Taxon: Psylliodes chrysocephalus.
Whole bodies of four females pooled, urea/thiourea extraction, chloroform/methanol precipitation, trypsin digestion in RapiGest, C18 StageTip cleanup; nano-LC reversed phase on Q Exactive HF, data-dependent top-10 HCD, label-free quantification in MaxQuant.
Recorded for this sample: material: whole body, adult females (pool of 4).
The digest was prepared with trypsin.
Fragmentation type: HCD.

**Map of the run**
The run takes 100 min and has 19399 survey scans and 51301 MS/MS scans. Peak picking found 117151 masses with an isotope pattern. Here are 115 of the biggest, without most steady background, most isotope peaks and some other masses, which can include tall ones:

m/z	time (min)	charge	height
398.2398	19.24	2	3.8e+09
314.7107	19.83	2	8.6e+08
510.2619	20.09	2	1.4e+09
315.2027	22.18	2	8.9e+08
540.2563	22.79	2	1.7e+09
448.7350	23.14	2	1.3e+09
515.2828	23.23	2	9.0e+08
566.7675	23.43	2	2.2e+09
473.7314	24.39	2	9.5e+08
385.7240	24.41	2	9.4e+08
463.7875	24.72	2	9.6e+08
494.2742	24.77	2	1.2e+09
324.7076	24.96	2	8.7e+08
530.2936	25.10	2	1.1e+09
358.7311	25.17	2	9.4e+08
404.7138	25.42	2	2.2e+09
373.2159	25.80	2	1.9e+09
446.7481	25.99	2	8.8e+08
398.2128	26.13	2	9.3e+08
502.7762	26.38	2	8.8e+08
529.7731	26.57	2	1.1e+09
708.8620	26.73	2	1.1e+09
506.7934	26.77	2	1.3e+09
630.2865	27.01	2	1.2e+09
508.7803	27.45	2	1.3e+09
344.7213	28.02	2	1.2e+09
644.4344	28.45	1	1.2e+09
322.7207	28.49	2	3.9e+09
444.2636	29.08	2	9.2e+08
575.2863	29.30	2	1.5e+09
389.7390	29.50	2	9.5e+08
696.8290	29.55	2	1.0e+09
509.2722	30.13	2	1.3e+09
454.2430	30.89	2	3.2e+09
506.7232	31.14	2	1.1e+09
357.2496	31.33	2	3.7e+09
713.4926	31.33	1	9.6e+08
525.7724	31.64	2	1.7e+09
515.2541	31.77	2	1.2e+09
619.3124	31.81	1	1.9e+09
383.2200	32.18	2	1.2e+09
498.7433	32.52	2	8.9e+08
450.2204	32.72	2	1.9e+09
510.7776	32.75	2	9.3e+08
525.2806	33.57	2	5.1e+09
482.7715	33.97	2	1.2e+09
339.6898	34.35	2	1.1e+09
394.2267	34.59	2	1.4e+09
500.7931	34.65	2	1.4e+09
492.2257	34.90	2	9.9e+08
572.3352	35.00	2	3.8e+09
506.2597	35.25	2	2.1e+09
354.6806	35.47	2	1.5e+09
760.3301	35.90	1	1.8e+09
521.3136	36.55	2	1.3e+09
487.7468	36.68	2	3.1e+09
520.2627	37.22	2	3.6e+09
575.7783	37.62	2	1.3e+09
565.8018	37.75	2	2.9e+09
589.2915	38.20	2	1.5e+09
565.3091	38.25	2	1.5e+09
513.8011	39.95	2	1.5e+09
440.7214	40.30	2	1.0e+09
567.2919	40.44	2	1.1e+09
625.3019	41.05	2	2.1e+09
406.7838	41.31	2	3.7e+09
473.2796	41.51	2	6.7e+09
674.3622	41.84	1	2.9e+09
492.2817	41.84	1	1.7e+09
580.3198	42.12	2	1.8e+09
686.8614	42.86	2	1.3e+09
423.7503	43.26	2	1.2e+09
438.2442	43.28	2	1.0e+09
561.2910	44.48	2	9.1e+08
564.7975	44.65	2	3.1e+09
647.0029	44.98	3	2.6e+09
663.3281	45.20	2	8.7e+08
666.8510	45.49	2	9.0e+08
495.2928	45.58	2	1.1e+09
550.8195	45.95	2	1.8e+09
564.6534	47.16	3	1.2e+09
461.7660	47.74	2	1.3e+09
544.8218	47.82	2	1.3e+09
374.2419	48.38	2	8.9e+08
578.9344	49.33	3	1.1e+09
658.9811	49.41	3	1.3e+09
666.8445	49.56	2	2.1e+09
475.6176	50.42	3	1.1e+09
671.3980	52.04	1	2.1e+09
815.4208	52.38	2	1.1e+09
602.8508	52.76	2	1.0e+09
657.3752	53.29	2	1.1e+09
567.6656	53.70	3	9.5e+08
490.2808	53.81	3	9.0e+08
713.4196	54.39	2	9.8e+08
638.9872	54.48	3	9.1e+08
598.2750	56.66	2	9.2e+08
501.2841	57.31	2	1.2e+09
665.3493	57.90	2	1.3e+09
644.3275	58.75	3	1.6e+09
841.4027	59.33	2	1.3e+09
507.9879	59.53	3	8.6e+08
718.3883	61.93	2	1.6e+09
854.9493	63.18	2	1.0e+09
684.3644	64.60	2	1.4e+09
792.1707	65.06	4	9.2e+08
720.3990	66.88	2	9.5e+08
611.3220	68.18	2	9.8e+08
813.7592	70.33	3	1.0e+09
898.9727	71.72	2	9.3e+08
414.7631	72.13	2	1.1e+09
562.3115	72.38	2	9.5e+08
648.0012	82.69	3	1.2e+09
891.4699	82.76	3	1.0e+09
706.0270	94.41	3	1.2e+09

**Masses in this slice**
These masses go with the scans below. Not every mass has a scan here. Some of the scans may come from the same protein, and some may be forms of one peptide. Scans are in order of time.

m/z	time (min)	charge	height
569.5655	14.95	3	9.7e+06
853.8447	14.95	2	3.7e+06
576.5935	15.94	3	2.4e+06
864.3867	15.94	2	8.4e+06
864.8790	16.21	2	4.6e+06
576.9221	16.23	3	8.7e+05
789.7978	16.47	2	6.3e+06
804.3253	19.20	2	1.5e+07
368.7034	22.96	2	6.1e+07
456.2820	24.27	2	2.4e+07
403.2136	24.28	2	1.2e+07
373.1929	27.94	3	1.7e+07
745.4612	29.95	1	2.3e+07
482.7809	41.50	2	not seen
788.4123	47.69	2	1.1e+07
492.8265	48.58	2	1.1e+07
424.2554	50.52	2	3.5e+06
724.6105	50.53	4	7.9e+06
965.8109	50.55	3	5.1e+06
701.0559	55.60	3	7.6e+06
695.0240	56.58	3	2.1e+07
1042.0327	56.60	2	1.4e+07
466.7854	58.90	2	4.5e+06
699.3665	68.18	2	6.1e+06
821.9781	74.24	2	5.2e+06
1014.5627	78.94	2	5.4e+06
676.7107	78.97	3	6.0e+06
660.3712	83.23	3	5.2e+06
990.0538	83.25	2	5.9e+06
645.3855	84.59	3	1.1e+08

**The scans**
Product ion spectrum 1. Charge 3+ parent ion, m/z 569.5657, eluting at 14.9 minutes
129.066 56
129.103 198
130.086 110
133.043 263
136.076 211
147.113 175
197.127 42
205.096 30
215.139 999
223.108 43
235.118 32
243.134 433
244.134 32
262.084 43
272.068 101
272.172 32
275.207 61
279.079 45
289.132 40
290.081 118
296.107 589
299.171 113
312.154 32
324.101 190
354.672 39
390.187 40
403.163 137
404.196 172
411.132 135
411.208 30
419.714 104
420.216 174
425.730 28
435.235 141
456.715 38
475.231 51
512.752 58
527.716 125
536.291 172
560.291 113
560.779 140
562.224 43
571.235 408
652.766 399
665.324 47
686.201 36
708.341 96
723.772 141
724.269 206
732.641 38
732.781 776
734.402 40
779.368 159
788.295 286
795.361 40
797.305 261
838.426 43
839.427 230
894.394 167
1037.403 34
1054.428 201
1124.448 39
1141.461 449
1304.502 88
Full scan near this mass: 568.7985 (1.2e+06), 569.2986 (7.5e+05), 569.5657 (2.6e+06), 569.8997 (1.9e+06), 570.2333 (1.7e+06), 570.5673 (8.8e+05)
Top hit: LEC(cam)YSC(cam)DNETC(cam)KK - 0.99
Assigned peaks: {"a2": 215.139, "y11^2+": 732.781, "C(cam)Y-CO internal": 296.107, "y9": 1141.461, "b2": 243.134, "y9^2+": 571.235, "y10^2+": 652.766, "y12-H2O^2+": 788.295, "C(cam) immonium": 133.043, "y12^2+": 797.305, "Y immonium": 136.076, "y11-NH3^2+": 724.269, "y8": 1054.428, "y1-H2O": 129.103, "C(cam)Y internal": 324.101, "y1": 147.113, "y4": 536.291, "y7": 894.394, "y6": 779.368, "y3": 435.235, "y11-H2O^2+": 723.772, "b3": 403.163, "C(cam)YS internal": 411.132, "y8^2+": 527.716, "EC(cam) internal": 290.081, "y1-NH3": 130.086, "EC(cam)-H2O internal": 272.068, "y10": 1304.502, "y2": 275.207, "y5": 665.324, "y9-H2O^2+": 562.224, "TC(cam) internal": 262.084, "C(cam)K internal": 289.132, "y6^2+": 390.187, "y9-NH3": 1124.448, "y8-NH3": 1037.403}

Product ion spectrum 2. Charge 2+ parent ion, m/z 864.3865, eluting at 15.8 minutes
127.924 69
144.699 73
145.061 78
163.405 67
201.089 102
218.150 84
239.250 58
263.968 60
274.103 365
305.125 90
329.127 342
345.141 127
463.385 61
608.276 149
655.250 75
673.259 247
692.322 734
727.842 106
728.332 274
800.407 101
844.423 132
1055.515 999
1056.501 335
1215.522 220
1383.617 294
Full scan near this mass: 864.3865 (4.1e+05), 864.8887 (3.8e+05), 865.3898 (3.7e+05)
Top hit: SGEAPAC(cam)PNGPQGATDAK - 0.90
Assigned peaks: {"y11": 1055.515, "y14^2+": 692.322, "b3": 274.103, "PAC(cam) internal": 329.127, "b7": 673.259, "y12^2+": 608.276, "y9": 844.423, "b4": 345.141, "y15^2+": 727.842, "EA internal": 201.089, "y2": 218.150, "b2": 145.061, "b7-H2O": 655.250}

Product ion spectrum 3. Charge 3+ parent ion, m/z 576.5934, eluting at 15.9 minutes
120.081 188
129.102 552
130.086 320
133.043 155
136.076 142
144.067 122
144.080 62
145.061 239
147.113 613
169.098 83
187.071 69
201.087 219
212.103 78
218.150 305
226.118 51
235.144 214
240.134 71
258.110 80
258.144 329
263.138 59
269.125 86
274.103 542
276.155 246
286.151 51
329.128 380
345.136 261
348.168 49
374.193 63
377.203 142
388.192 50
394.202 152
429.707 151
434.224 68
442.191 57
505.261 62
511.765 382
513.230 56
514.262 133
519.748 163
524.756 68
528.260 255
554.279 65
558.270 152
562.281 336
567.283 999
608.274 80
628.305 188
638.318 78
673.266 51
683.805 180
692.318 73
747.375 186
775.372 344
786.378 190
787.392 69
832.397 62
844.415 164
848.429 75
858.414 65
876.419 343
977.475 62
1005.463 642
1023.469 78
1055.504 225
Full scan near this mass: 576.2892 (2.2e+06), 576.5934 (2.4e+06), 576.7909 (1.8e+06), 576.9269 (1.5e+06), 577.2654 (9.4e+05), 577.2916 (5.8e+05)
Same neutral mass as scan 2, at another charge and at about the same time. The peaks in common include scan 2's b3, b4, b7, y2, y9, y11, y12^2+ and y14^2+.
Top hit: SGEAPAC(cam)PNGPQGATDAK - 0.99
Assigned peaks: {"y1": 147.113, "y1-H2O": 129.102, "b3": 274.103, "PAC(cam) internal": 329.128, "y6": 562.281, "y1-NH3": 130.086, "y2": 218.150, "b4": 345.136, "y11^2+": 528.260, "b2": 145.061, "y11": 1055.504, "y14-NH3^2+": 683.805, "y9": 844.415, "y11-NH3^2+": 519.748, "C(cam) immonium": 133.043, "y8^2+": 394.202, "PNG internal": 269.125, "y12^2+": 608.274, "GEA internal": 258.110, "y14^2+": 692.318, "APA internal": 240.134, "y8": 787.392, "y4": 434.224, "y5": 505.261, "b5": 442.191, "b6": 513.230, "b7": 673.266}

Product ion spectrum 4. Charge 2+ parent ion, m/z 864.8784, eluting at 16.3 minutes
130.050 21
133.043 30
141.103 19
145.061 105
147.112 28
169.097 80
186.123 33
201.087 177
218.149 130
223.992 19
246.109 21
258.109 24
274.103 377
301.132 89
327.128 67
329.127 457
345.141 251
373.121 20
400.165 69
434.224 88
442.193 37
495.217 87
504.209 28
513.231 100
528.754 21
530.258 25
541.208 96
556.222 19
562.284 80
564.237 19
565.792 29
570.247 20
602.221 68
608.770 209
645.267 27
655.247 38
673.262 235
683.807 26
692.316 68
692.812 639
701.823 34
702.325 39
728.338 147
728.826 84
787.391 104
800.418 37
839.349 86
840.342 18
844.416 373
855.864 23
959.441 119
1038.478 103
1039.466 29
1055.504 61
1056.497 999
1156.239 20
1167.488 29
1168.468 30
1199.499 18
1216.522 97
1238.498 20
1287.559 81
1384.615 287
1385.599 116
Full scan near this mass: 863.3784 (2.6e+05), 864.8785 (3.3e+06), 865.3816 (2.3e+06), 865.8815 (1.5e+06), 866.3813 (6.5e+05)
Against scan 2, the neutral mass is about 0.98 Da heavier. The peaks in common include that scan's b2, b3, b4, b7, y2 and y9. Shifted by that mass, divided by the ion's charge: scan 2's y11 to 1056.497, y12^2+ to 608.770, y14^2+ to 692.812, y15^2+ to 728.338.
Top hit: SGEAPAC(cam)PN(deam)GPQGATDAK - 0.99
Assigned peaks: {"y11": 1056.497, "y14^2+": 692.812, "PAC(cam) internal": 329.127, "b3": 274.103, "y9": 844.416, "y14": 1384.615, "b4": 345.141, "b7": 673.262, "y12^2+": 608.770, "EA internal": 201.087, "y15^2+": 728.338, "y2": 218.149, "y10": 959.441, "b2": 145.061, "y8": 787.391, "y11-H2O": 1038.478, "b6": 513.231, "y12": 1216.522, "PAC(cam)PN(deam) internal": 541.208, "y4": 434.224, "b6-H2O": 495.217, "y13": 1287.559, "AP internal": 169.097, "y6": 562.284, "APAC(cam) internal": 400.165, "b4-H2O": 327.128, "b7-H2O": 655.247, "b5": 442.193, "C(cam) immonium": 133.043, "y11-NH3": 1039.466, "b12": 1167.488, "y1": 147.112, "a7": 645.267, "y14-H2O^2+": 683.807, "GEA internal": 258.109, "precursor-H2O^2+": 855.864, "y11^2+": 528.754, "a3": 246.109, "C(cam)PN(deam) internal": 373.121, "AP-CO internal": 141.103, "y12-NH3": 1199.499}

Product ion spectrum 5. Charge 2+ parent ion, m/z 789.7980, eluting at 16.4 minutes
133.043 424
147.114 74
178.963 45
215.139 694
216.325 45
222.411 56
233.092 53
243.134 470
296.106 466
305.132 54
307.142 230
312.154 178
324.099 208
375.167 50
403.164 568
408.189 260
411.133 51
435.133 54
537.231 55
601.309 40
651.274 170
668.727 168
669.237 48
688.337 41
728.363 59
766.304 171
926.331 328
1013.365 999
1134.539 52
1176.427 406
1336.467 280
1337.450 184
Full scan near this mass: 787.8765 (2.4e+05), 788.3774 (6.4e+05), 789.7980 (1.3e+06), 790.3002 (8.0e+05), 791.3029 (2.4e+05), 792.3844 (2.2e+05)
Relative to scan 1, the neutral mass is about 128.09 Da lighter. Recurring here: scan 1's b2, b3 and y1. Moved by the same mass: that scan's y3 to 307.142 (y2 here), y4 to 408.189 (y3 here), y5 to 537.231 (y4 here), y6 to 651.274 (y5 here), y7 to 766.304 (y6 here).
Top hit: LEC(cam)YSC(cam)DNETC(cam)K - 0.99
Assigned peaks: {"y8": 1013.365, "a2": 215.139, "b3": 403.164, "b2": 243.134, "C(cam)Y-CO internal": 296.106, "C(cam) immonium": 133.043, "y9": 1176.427, "y7": 926.331, "y10": 1336.467, "y3": 408.189, "y2": 307.142, "C(cam)Y internal": 324.099, "y6": 766.304, "y5": 651.274, "y10^2+": 668.727, "y1": 147.114, "y4": 537.231, "C(cam)YS internal": 411.133, "a3": 375.167}

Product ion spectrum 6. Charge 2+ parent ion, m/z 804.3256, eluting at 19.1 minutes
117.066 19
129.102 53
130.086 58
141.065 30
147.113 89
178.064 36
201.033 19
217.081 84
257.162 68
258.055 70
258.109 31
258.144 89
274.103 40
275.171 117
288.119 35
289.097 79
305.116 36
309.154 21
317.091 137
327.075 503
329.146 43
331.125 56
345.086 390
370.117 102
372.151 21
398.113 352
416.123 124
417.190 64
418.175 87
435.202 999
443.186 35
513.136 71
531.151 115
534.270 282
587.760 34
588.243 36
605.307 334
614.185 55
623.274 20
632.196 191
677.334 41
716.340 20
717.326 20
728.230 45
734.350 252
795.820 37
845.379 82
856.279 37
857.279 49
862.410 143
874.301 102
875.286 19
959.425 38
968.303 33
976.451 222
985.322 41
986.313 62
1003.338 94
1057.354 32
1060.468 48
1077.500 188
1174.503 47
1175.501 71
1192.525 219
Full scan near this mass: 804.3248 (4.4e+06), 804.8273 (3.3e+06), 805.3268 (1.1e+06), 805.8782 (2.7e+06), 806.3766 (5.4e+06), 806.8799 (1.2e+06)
Top hit: C(pyrocam)GGSADTNQEAVC(cam)QK - 0.75; or other - 0.25
Assigned peaks: {"y3": 435.202, "b4-H2O": 327.075, "b4": 345.086, "b5-H2O": 398.113, "y5": 605.307, "y4": 534.270, "y6": 734.350, "y8": 976.451, "y10": 1192.525, "b7": 632.196, "y9": 1077.500, "y7": 862.410, "a4": 317.091, "b5": 416.123, "y2": 275.171, "b6": 531.151, "b9": 874.301, "b10": 1003.338, "y1": 147.113, "y2-NH3": 258.144, "y3-NH3": 418.175, "DT internal": 217.081, "y7-NH3": 845.379, "C(cam)Q internal": 289.097, "b6-H2O": 513.136, "y10-NH3": 1175.501, "b3": 258.055, "y2-H2O": 257.162, "y3-H2O": 417.190, "b10-NH3": 986.313, "y1-NH3": 130.086, "DTN internal": 331.125, "b7-H2O": 614.185, "y1-H2O": 129.102, "b9-NH3": 857.279, "y9-NH3": 1060.468, "b8-H2O": 728.230, "QEA internal": 329.146, "b10-H2O": 985.322, "SAD internal": 274.103, "y8-NH3": 959.425, "NQEA internal": 443.186, "ADT internal": 288.119, "y10-H2O^2+": 587.760, "b11-NH3": 1057.354, "QE internal": 258.109, "NQE internal": 372.151, "y6-NH3": 717.326, "y11-H2O^2+": 623.274, "y6-H2O": 716.340, "b2": 201.033}

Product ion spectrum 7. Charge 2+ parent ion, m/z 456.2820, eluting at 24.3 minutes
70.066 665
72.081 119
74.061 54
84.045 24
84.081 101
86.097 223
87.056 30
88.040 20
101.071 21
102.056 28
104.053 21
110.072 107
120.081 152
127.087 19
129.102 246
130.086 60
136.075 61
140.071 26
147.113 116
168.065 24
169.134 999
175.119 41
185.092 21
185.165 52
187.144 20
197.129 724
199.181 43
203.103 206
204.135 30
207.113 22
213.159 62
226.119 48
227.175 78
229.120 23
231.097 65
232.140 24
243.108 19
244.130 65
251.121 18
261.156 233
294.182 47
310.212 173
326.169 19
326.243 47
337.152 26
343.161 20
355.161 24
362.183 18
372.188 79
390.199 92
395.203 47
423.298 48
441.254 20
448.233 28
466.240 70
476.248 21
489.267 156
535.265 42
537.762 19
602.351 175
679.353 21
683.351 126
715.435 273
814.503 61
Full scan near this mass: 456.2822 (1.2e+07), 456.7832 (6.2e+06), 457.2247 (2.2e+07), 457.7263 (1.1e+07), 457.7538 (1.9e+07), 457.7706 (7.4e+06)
Top hit: PVIIVENK - 0.99
Assigned peaks: {"a2": 169.134, "b2": 197.129, "P immonium": 70.066, "y6": 715.435, "y1-H2O": 129.102, "y2": 261.156, "L/I immonium": 86.097, "y5": 602.351, "b3": 310.212, "y4": 489.267, "V immonium": 72.081, "y1": 147.113, "K-NH3 immonium": 84.081, "y3": 390.199, "y3-H2O": 372.188, "II internal": 227.175, "y2-NH3": 244.130, "VI internal": 213.159, "y7": 814.503, "y1-NH3": 130.086, "VI-CO internal": 185.165, "b4": 423.298, "VII internal": 326.243, "II-CO internal": 199.181, "N immonium": 87.056, "E immonium": 102.056, "E-H2O immonium": 84.045, "VE internal": 229.120, "VEN internal": 343.161}

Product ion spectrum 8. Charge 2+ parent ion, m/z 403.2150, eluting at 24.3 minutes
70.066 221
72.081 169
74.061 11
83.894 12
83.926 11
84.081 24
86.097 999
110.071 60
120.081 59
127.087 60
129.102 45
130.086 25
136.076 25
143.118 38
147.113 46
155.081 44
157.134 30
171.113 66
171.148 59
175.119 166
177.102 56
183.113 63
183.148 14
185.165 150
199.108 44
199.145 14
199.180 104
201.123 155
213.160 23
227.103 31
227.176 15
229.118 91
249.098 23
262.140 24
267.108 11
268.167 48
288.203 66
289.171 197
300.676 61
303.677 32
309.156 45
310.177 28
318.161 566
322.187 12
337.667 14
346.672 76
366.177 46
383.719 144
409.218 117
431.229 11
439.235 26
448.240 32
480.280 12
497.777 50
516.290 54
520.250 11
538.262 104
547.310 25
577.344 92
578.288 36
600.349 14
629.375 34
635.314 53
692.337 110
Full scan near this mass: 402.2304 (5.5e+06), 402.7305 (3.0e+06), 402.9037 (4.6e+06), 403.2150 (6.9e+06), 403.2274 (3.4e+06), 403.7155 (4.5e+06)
Top hit: LGPESFR - 0.99
Assigned peaks: {"L/I immonium": 86.097, "y5^2+": 318.161, "P immonium": 70.066, "y1": 175.119, "y3": 409.218, "y6": 692.337, "y4": 538.262, "y6^2+": 346.672, "b2": 171.113, "GP-CO internal": 127.087, "F immonium": 120.081, "y5": 635.314, "b3": 268.167, "y5-H2O^2+": 309.156, "GP internal": 155.081, "PE-CO internal": 199.108, "a2": 143.118, "PE internal": 227.103, "y6-H2O^2+": 337.667, "y2": 322.187, "y4-H2O": 520.250}

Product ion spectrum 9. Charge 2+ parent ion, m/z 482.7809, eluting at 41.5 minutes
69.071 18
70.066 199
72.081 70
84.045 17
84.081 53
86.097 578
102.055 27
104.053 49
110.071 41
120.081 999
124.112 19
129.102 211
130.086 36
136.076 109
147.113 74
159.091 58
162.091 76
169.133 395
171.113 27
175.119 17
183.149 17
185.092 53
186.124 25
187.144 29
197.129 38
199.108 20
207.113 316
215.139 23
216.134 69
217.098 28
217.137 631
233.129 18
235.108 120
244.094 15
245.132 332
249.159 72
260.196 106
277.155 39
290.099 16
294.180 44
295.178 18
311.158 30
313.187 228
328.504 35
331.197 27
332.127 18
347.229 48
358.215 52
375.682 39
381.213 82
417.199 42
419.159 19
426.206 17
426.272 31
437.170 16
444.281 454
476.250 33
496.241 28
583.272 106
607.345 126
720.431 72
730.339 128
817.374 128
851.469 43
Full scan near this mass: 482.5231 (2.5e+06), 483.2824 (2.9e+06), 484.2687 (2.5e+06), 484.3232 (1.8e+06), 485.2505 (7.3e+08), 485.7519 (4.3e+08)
Top hit: IMLYPSKI - 0.99
Assigned peaks: {"a2": 217.137, "L/I immonium": 86.097, "y4": 444.281, "b2": 245.132, "PSK internal": 313.187, "P immonium": 70.066, "y5": 607.345, "Y immonium": 136.076, "y2": 260.196, "LY-CO internal": 249.159, "y6": 720.431, "SK internal": 216.134, "K-NH3 immonium": 84.081, "PS internal": 185.092, "b3": 358.215, "M immonium": 104.053, "y3": 347.229, "y7": 851.469, "LY internal": 277.155, "YPSK internal": 476.250, "y4-H2O": 426.272, "PSK-H2O internal": 295.178}

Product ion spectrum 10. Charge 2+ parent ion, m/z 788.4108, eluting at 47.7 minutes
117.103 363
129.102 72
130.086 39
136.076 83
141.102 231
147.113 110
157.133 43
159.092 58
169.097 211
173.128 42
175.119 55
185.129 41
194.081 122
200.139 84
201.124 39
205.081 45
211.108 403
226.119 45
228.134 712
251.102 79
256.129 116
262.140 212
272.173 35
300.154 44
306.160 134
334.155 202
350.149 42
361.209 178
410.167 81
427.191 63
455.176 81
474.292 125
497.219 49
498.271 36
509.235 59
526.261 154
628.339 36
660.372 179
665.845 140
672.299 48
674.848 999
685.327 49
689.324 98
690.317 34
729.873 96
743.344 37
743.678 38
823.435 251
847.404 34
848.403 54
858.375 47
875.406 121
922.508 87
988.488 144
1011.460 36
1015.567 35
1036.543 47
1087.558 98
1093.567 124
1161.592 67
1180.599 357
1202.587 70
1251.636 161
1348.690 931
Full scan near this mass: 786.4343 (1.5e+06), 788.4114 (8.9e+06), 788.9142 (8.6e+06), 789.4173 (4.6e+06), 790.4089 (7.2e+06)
Top hit: VQPASGNVYWIVDK - 0.99
Assigned peaks: {"y12^2+": 674.848, "y12": 1348.690, "b2": 228.134, "b2-NH3": 211.108, "y10": 1180.599, "y6": 823.435, "PA-CO internal": 141.102, "y2": 262.140, "PA internal": 169.097, "y5": 660.372, "y3": 361.209, "y11": 1251.636, "PASGNV internal": 526.261, "y12-H2O^2+": 665.845, "y4": 474.292, "y9": 1093.567, "PAS internal": 256.129, "y1": 147.113, "y13-H2O^2+": 729.873, "y7": 922.508, "a2": 200.139, "Y immonium": 136.076, "y1-H2O": 129.102, "PASGN internal": 427.191, "W immonium": 159.092, "y8": 1036.543, "QP internal": 226.119, "YW internal": 350.149, "y1-NH3": 130.086}

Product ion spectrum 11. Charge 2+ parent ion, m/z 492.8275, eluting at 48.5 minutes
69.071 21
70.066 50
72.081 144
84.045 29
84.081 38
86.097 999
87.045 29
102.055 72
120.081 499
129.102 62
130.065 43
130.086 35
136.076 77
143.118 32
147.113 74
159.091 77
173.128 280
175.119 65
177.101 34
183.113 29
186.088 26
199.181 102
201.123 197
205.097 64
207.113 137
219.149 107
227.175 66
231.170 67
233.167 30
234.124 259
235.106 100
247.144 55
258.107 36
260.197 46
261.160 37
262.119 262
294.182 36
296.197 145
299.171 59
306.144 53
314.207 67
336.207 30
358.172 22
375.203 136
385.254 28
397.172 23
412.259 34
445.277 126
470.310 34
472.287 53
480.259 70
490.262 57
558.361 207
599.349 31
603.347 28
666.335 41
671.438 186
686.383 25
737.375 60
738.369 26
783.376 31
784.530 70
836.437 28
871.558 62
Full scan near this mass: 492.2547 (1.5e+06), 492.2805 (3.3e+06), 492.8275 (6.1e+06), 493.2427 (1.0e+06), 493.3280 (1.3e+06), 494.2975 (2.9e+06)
Top hit: LSIIIGQIK - 0.99
Assigned peaks: {"L/I immonium": 86.097, "a2": 173.128, "y5": 558.361, "b2": 201.123, "b3-H2O": 296.197, "y4": 445.277, "II-CO internal": 199.181, "y1": 147.113, "y7": 784.530, "b3": 314.207, "II internal": 227.175, "y1-H2O": 129.102, "y8": 871.558, "IGQ internal": 299.171, "y2": 260.197, "K-NH3 immonium": 84.081, "y1-NH3": 130.086, "b2-H2O": 183.113, "Q-NH3 immonium": 84.045, "GQ internal": 186.088}

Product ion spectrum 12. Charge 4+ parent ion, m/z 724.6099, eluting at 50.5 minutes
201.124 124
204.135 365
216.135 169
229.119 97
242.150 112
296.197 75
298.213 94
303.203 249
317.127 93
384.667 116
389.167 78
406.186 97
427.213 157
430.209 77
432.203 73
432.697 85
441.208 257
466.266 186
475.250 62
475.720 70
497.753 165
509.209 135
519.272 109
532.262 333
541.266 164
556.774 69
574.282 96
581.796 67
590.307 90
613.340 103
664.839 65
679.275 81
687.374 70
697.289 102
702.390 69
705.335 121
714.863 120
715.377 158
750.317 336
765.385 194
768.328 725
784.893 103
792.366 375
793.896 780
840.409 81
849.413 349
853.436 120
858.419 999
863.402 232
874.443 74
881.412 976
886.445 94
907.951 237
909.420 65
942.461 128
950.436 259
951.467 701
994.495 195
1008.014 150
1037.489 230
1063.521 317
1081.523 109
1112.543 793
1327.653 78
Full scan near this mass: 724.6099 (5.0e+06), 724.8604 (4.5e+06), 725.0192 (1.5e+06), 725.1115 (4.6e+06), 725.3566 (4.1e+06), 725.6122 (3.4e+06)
Top hit: NQHESTALLSVEGTTSKPESWFYVGK - 0.99
Assigned peaks: {"y15^2+": 858.419, "b8": 881.412, "y9": 1112.543, "y14^2+": 793.896, "b7": 768.328, "y17^2+": 951.467, "y2": 204.135, "y15-H2O^2+": 849.413, "b7-H2O": 750.317, "b10-H2O^2+": 532.262, "b10-H2O": 1063.521, "b8^2+": 441.208, "y3": 303.203, "y16^2+": 907.951, "b8-H2O": 863.402, "b9": 994.495, "y13^2+": 765.385, "y4": 466.266, "SK internal": 216.135, "b9^2+": 497.753, "b10^2+": 541.266, "y18^2+": 1008.014, "b4": 509.209, "y17-H2O^2+": 942.461, "LS internal": 201.124, "y12^2+": 714.863, "b7^2+": 384.667, "b10": 1081.523, "y5": 613.340, "b6": 697.289, "VE internal": 229.119, "y7": 886.445, "ALL internal": 298.213, "b8-NH3^2+": 432.697, "b6-H2O": 679.275, "ESTA internal": 389.167, "b8-H2O^2+": 432.203, "y9^2+": 556.774, "b11-H2O^2+": 581.796}
Likely also present: VAAINAAGQGPWSSASDAIC(cam)AR/3 at m/z 725.02, with b3 242.150, y3 406.186, y4 519.272, y5 590.307, y6 705.335, y7 792.366, y9 950.436

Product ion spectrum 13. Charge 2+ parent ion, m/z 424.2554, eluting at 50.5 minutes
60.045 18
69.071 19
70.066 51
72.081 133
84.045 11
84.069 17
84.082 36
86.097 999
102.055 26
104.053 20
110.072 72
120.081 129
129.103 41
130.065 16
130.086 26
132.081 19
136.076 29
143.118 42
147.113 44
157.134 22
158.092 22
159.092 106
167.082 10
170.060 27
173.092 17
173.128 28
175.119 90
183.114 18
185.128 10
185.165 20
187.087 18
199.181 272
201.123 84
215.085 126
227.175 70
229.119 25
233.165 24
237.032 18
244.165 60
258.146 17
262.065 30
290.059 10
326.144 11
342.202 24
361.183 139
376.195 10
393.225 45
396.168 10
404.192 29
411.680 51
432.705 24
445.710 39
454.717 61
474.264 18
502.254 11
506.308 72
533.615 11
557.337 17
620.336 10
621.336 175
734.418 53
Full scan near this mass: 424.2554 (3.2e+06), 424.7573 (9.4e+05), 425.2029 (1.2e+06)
Top hit: LIFLDAR - 0.95
Assigned peaks: {"L/I immonium": 86.097, "a2": 199.181, "y5": 621.336, "y3": 361.183, "F immonium": 120.081, "y1": 175.119, "LD-CO internal": 201.123, "b2": 227.175, "y6": 734.418, "LD internal": 229.119, "y1-NH3": 158.092, "y4": 474.264}

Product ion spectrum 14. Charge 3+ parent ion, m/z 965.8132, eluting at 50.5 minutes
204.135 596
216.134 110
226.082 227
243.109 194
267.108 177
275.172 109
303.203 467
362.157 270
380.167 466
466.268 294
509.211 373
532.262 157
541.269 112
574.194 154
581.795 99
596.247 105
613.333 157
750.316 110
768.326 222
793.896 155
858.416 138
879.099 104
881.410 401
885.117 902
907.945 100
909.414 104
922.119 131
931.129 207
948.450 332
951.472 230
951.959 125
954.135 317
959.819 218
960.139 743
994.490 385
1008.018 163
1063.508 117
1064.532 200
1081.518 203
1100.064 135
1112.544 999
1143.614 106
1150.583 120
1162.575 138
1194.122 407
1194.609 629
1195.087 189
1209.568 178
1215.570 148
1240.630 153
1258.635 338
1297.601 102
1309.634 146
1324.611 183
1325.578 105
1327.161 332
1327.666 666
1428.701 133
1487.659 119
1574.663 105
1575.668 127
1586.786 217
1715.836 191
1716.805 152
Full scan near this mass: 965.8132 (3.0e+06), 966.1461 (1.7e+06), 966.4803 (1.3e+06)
The same neutral mass as scan 12, in a different charge state and at about the same time. Shared peaks include that scan's y4, y5, y9, y14^2+, y15^2+, y16^2+, y17^2+ and y18^2+.
Top hit: NQHESTALLSVEGTTSKPESWFYVGK - 0.99
Assigned peaks: {"y9": 1112.544, "precursor-NH3^3+": 960.139, "y11": 1327.666, "y2": 204.135, "y3": 303.203, "b3": 380.167, "y22^2+": 1194.122, "b8": 881.410, "b9": 994.490, "b4": 509.211, "y23^2+": 1258.635, "y24^2+": 1327.161, "y4": 466.268, "b3-H2O": 362.157, "y17^2+": 951.472, "b2-NH3": 226.082, "b7": 768.326, "precursor-H2O^3+": 959.819, "y14": 1586.786, "b10": 1081.518, "y19^2+": 1064.532, "b2": 243.109, "y15": 1715.836, "HE internal": 267.108, "y18^2+": 1008.018, "b10-H2O^2+": 532.262, "y5": 613.333, "y14^2+": 793.896, "y10": 1240.630, "b22^2+": 1215.570, "b12": 1309.634, "y15^2+": 858.416, "b11-H2O": 1162.575, "y20^2+": 1100.064, "y12": 1428.701, "y21^2+": 1150.583, "b10-H2O": 1063.508, "b10^2+": 541.269, "SK internal": 216.134, "b7-H2O": 750.316, "b5": 596.247, "y16^2+": 907.945, "b11-H2O^2+": 581.795}

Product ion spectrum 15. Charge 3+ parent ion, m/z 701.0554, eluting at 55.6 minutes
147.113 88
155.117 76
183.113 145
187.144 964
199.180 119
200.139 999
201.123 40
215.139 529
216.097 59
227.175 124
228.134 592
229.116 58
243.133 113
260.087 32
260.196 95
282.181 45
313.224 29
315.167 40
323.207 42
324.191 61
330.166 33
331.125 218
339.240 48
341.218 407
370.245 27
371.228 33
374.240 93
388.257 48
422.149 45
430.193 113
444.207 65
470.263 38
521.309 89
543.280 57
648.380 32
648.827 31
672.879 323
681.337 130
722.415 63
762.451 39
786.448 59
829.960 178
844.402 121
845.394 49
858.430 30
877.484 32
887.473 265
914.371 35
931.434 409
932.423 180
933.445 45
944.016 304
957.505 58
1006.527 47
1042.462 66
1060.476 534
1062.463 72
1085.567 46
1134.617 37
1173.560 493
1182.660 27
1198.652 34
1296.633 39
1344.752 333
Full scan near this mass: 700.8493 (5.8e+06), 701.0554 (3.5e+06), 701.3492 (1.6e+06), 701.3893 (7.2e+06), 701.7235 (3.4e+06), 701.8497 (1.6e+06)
Top hit: TLIDSGAVPLKEDQFVQIK - 0.99
Assigned peaks: {"a2": 187.144, "b2": 215.139, "y11": 1344.752, "y11^2+": 672.879, "y17^2+": 944.016, "y16^2+": 887.473, "DSGA internal": 331.125, "y15^2+": 829.960, "y2": 260.196, "y1": 147.113, "y12^2+": 722.415, "y14^2+": 786.448, "SGA internal": 216.097, "y3": 388.257, "PLK internal": 339.240, "y8": 1006.527, "SGAV internal": 315.167, "y6": 762.451, "y9": 1134.617, "y3-NH3": 371.228, "DSG internal": 260.087, "y7": 877.484, "y3-H2O": 370.245}
Likely also present: NLLESYC(cam)FNIK/2 at m/z 700.85, with b2 228.134, b3 341.218, y3 374.240, b4 470.263, y4 521.309, y5 681.337, y6 844.402, y7 931.434, y8 1060.476, y9 1173.560

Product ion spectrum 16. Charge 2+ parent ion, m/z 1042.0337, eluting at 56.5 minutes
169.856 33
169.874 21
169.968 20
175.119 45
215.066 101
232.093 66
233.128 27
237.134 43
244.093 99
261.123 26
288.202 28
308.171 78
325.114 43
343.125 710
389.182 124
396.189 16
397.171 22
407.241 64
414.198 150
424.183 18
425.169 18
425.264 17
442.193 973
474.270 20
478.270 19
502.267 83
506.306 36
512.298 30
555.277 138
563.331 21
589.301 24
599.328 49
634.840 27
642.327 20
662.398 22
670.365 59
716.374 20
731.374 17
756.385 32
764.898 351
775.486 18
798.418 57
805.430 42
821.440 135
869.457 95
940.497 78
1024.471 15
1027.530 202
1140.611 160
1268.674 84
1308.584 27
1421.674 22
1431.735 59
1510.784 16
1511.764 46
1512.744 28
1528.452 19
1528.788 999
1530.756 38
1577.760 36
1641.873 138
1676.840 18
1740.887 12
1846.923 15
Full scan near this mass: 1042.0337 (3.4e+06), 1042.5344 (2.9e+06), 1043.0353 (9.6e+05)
Top hit: VHAVVGVLGDDTDPMVTVMK - 0.90
Assigned peaks: {"b3": 308.171, "b4": 407.241, "b2": 237.134, "y7": 805.430, "b5": 506.306, "y15": 1577.760, "y12": 1308.584, "y2-NH3": 261.123, "b7": 662.398, "y13": 1421.674, "b6": 563.331, "b10^2+": 474.270, "y4": 478.270, "b8": 775.486, "y16": 1676.840, "y18": 1846.923}

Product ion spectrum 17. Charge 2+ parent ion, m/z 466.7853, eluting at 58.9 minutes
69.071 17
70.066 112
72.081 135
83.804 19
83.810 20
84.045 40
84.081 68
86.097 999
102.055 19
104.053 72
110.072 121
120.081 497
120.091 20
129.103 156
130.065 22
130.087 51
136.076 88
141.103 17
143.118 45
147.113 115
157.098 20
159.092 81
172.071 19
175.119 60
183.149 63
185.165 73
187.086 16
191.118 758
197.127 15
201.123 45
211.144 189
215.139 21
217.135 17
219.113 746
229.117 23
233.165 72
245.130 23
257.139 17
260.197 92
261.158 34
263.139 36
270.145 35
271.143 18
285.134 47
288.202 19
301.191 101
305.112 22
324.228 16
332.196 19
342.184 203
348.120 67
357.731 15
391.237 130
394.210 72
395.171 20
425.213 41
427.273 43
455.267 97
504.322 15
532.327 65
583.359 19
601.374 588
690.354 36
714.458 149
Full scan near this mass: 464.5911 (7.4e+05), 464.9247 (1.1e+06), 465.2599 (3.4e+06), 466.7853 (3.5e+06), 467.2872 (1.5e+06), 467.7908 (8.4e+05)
Top hit: AFIPLMLK - 0.99
Assigned peaks: {"L/I immonium": 86.097, "a2": 191.118, "b2": 219.113, "y5": 601.374, "F immonium": 120.081, "PLM internal": 342.184, "IP internal": 211.144, "y1-H2O": 129.103, "y6": 714.458, "y3": 391.237, "y1": 147.113, "P immonium": 70.066, "y5^2+": 301.191, "IPLM internal": 455.267, "y2": 260.197, "FI-CO internal": 233.165, "M immonium": 104.053, "K-NH3 immonium": 84.081, "IP-CO internal": 183.149, "y1-NH3": 130.087, "FI internal": 261.158, "LM internal": 245.130, "b3": 332.196, "LM-CO internal": 217.135, "IPL internal": 324.228, "y6^2+": 357.731, "y4": 504.322}

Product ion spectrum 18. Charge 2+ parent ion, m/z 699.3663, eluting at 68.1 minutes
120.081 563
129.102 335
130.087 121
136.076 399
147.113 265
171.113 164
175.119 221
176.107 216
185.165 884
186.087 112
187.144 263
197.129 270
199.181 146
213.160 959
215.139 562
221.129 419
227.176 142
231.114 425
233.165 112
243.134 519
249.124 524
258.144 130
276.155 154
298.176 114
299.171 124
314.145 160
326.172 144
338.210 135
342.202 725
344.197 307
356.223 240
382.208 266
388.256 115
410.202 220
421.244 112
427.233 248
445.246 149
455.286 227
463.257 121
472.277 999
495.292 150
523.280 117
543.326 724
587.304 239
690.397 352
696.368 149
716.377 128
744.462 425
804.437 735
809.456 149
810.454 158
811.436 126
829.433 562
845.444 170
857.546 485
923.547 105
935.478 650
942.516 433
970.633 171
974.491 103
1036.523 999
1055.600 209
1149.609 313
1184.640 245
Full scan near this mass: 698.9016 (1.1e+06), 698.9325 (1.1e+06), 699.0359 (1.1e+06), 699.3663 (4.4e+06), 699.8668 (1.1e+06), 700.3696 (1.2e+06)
Top hit: FTITMNFPSLAR - 0.99
Assigned peaks: {"y9": 1036.523, "y7": 804.437, "y5": 543.326, "y8": 935.478, "F immonium": 120.081, "b2": 249.124, "b2-H2O": 231.114, "a2": 221.129, "y6": 690.397, "y10": 1149.609, "b3-H2O": 344.197, "y1": 175.119, "b4-H2O": 445.246, "b4": 463.257, "PSL internal": 298.176}
Likely also present: LGANAILGVSLAVAK/2 at m/z 698.93, with y1 147.113, b2 171.113, y4 388.256, b5 427.233, y8 744.462, y9 857.546, y10 970.633

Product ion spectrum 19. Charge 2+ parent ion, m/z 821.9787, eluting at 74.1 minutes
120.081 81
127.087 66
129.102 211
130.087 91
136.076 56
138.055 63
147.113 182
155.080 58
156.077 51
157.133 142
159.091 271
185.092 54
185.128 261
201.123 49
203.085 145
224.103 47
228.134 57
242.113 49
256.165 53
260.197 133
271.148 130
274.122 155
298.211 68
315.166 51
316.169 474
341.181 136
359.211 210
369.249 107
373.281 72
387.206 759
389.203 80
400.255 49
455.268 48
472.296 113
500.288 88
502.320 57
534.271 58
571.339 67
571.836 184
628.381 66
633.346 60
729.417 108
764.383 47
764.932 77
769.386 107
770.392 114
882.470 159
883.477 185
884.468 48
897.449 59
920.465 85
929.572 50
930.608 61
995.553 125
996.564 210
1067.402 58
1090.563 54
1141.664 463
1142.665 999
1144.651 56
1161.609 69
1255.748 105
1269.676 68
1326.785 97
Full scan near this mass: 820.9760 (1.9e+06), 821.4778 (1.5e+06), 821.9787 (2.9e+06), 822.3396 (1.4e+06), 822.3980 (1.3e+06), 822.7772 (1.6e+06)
Top hit: no reliable match
A peptide near this m/z would explain some peaks: LAMAIPDKWIELLK/2 at m/z 820.98, with y1 147.113, b2 185.128, y2 260.197, b3 316.169, y3 373.281, b4 387.206, b5 500.288, y4 502.320, y9 1141.664

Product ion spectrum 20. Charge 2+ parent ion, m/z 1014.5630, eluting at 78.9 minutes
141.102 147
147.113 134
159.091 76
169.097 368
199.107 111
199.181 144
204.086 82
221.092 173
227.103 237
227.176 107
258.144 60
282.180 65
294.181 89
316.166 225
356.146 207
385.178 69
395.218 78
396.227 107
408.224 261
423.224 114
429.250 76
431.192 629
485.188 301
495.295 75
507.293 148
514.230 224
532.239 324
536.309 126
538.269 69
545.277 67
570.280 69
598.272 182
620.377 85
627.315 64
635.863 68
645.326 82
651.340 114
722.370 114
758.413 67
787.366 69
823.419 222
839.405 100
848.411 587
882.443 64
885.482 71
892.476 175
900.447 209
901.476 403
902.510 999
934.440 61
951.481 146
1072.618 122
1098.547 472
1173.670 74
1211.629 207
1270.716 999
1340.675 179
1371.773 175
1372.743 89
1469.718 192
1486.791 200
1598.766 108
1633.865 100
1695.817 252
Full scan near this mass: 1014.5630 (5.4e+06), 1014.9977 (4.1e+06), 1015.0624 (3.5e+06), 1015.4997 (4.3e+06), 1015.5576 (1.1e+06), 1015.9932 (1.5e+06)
Top hit: LLPAFDTPTGIPNALVNFK - 0.99
Assigned peaks: {"y12": 1270.716, "y8": 902.510, "PAFD internal": 431.192, "y17^2+": 901.476, "PAFDT internal": 532.239, "y3": 408.224, "PAF internal": 316.166, "y14": 1486.791, "y17-H2O^2+": 892.476, "y13": 1371.773, "y4": 507.293, "a2": 199.181, "y1": 147.113, "y10": 1072.618, "b2": 227.176, "IPNA internal": 396.227, "y15": 1633.865, "y2": 294.181, "y5": 620.377, "LPAF internal": 429.250, "PNALV internal": 495.295, "y11": 1173.670, "y8-NH3": 885.482, "y12^2+": 635.863, "b7": 758.413, "LPA internal": 282.180}

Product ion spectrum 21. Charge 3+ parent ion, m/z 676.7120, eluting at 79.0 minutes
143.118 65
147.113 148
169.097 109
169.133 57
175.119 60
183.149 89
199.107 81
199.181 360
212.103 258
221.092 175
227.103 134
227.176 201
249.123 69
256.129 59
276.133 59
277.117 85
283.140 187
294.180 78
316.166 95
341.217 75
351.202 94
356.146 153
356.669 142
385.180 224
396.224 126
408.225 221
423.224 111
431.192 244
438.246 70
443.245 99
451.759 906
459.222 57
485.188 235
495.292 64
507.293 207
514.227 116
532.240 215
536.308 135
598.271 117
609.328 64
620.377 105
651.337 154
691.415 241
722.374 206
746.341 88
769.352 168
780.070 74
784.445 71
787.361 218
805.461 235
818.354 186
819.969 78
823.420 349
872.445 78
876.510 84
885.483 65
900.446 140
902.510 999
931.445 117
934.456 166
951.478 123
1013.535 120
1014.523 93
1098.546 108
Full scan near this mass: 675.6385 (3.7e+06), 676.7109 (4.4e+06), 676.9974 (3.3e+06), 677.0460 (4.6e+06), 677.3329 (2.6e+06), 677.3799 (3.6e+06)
Same neutral mass as scan 20, at another charge and at about the same time. The peaks in common include scan 20's b2, y1, y2, y3, y4, y5 and y8.
Top hit: LLPAFDTPTGIPNALVNFK - 0.99
Assigned peaks: {"y8": 902.510, "y8^2+": 451.759, "a2": 199.181, "PAFD internal": 431.192, "y6": 691.415, "y7": 805.461, "y3": 408.225, "PAFDT internal": 532.240, "y4": 507.293, "b2": 227.176, "PNA internal": 283.140, "y1": 147.113, "IPNA internal": 396.224, "b10": 1013.535, "y5": 620.377, "y8-NH3^2+": 443.245, "PAF internal": 316.166, "y2": 294.180, "y8-NH3": 885.483, "PNALV internal": 495.292, "PTG internal": 256.129}
Likely also present: YGLPEEEIFQTADLFEK/3 at m/z 677.00, with b2 221.092, y3 423.224, y4 536.308, y5 651.337, y6 722.374, b7 818.354, y7 823.420, b8 931.445, y8 951.478, y9 1098.546

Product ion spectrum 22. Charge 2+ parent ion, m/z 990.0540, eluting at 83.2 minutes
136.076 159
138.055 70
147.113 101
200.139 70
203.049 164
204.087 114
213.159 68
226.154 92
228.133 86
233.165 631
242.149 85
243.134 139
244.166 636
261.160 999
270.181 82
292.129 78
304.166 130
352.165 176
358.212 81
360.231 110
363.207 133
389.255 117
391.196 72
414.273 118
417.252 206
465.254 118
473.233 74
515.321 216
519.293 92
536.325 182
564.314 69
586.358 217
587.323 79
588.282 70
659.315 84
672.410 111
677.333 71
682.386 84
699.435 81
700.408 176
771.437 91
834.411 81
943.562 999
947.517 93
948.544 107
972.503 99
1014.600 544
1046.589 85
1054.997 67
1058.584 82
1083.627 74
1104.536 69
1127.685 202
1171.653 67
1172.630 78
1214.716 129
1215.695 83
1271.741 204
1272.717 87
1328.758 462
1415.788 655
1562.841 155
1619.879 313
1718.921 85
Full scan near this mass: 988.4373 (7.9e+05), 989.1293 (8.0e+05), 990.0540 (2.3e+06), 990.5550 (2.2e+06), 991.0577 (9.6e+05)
Top hit: FLVGFSGGSLAPFLATGLPK - 0.99
Assigned peaks: {"y9": 943.562, "b2": 261.160, "y15": 1415.788, "y2": 244.166, "a2": 233.165, "y10": 1014.600, "y14": 1328.758, "y17": 1619.879, "y6": 586.358, "y5": 515.321, "b4": 417.252, "y13": 1271.741, "y11": 1127.685, "a5": 536.325, "y16": 1562.841, "VGF internal": 304.166, "y12": 1214.716, "y4": 414.273, "a4": 389.255, "b3": 360.231, "y1": 147.113, "y2-H2O": 226.154, "LVG internal": 270.181, "b9-H2O": 834.411, "y7": 699.435, "PFL internal": 358.212, "PFLATG internal": 587.323, "GFS internal": 292.129, "VGFS internal": 391.196, "b5": 564.314, "LV internal": 213.159}

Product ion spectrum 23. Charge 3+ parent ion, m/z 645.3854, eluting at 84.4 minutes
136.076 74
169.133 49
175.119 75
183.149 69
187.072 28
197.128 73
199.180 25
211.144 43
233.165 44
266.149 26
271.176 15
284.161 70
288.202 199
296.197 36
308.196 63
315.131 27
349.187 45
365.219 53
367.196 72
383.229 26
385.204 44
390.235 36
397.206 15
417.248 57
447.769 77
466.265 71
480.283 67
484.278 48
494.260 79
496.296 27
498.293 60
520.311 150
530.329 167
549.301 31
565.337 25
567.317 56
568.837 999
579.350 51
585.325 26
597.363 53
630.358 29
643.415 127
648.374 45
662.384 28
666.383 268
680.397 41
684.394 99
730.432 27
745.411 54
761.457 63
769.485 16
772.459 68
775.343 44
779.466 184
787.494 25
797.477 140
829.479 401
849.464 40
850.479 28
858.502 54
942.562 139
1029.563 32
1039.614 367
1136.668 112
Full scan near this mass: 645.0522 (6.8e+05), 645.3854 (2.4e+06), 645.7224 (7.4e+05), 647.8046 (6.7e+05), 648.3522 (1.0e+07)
Top hit: no reliable match

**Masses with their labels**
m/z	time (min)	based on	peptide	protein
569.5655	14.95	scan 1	LEC(cam)YSC(cam)DNETC(cam)KK	Protein quiver (A0A9P0CNE8)
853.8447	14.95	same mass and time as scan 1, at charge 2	LEC(cam)YSC(cam)DNETC(cam)KK	Protein quiver (A0A9P0CNE8)
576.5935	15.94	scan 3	SGEAPAC(cam)PNGPQGATDAK	Protein quiver (A0A9P0CNE8)
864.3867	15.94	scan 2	SGEAPAC(cam)PNGPQGATDAK	Protein quiver (A0A9P0CNE8)
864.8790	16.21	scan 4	SGEAPAC(cam)PN(deam)GPQGATDAK	Protein quiver (A0A9P0CNE8)
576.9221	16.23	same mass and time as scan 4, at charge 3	SGEAPAC(cam)PN(deam)GPQGATDAK	Protein quiver (A0A9P0CNE8)
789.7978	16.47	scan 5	LEC(cam)YSC(cam)DNETC(cam)K	Protein quiver (A0A9P0CNE8)
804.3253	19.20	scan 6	C(pyrocam)GGSADTNQEAVC(cam)QK (uncertain)	Protein quiver (A0A9P0CNE8), if the peptide is right
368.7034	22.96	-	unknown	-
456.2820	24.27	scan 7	PVIIVENK	6-phosphogluconolactonase (A0A9P0G4B4)
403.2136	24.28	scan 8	LGPESFR	alpha-1,2-Mannosidase (A0A9P0CG33)
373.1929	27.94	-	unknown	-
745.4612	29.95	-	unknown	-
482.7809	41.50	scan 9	IMLYPSKI	Large ribosomal subunit protein eL33 (A0A9P0GG42)
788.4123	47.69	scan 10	VQPASGNVYWIVDK	6-phosphogluconolactonase (A0A9P0G4B4)
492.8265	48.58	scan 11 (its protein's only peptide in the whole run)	LSIIIGQIK	Ubiquitin carboxyl-terminal hydrolase 47 (A0A9P0G1X7) (rests on one peptide)
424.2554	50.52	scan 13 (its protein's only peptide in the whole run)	LIFLDAR	Single-minded (A0A9P0CS56) (rests on one peptide)
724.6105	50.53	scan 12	NQHESTALLSVEGTTSKPESWFYVGK	Large ribosomal subunit protein eL33 (A0A9P0GG42)
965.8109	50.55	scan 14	NQHESTALLSVEGTTSKPESWFYVGK	Large ribosomal subunit protein eL33 (A0A9P0GG42)
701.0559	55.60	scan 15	TLIDSGAVPLKEDQFVQIK	6-phosphogluconolactonase (A0A9P0G4B4)
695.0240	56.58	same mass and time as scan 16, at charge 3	VHAVVGVLGDDTDPMVTVMK	AAA+ ATPase domain-containing protein (A0A9P0GA44)
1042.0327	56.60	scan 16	VHAVVGVLGDDTDPMVTVMK	AAA+ ATPase domain-containing protein (A0A9P0GA44)
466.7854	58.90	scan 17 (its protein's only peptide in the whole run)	AFIPLMLK	Nuclear respiratory factor 1 NLS/DNA-binding dimerisation domain-containing protein (A0A9P0CNZ9) (rests on one peptide)
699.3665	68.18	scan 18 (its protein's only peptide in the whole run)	FTITMNFPSLAR	Cytochrome P450 (A0A9P0CM23) (rests on one peptide)
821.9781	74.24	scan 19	unknown	-
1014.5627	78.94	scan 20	LLPAFDTPTGIPNALVNFK	alpha-1,2-Mannosidase (A0A9P0CG33)
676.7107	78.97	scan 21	LLPAFDTPTGIPNALVNFK	alpha-1,2-Mannosidase (A0A9P0CG33)
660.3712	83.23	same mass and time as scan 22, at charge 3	FLVGFSGGSLAPFLATGLPK	6-phosphogluconolactonase (A0A9P0G4B4)
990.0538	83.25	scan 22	FLVGFSGGSLAPFLATGLPK	6-phosphogluconolactonase (A0A9P0G4B4)
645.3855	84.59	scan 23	unknown	-

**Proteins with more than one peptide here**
- Scans 1, 2, 3, 4 and 5: 3 peptides of Protein quiver (PSYICH_LOCUS7577, A0A9P0CNE8). These scans cover residues 20-32 and 78-95 of its 131 residues. Scan 6 may belong here too.
- Scans 7, 10, 15 and 22: 4 peptides of 6-phosphogluconolactonase (PSYICH_LOCUS2358, A0A9P0G4B4). These scans cover residues 2-9, 34-53, 86-104 and 217-230 of its 238 residues.
- Scans 8, 20 and 21: 2 peptides of alpha-1,2-Mannosidase (PSYICH_LOCUS2946, A0A9P0CG33). These scans cover residues 304-322 and 511-517 of its 644 residues.
- Scans 9, 12 and 14: 2 peptides of Large ribosomal subunit protein eL33 (PSYICH_LOCUS9454, A0A9P0GG42). These scans cover residues 54-79 and 140-147 of its 147 residues.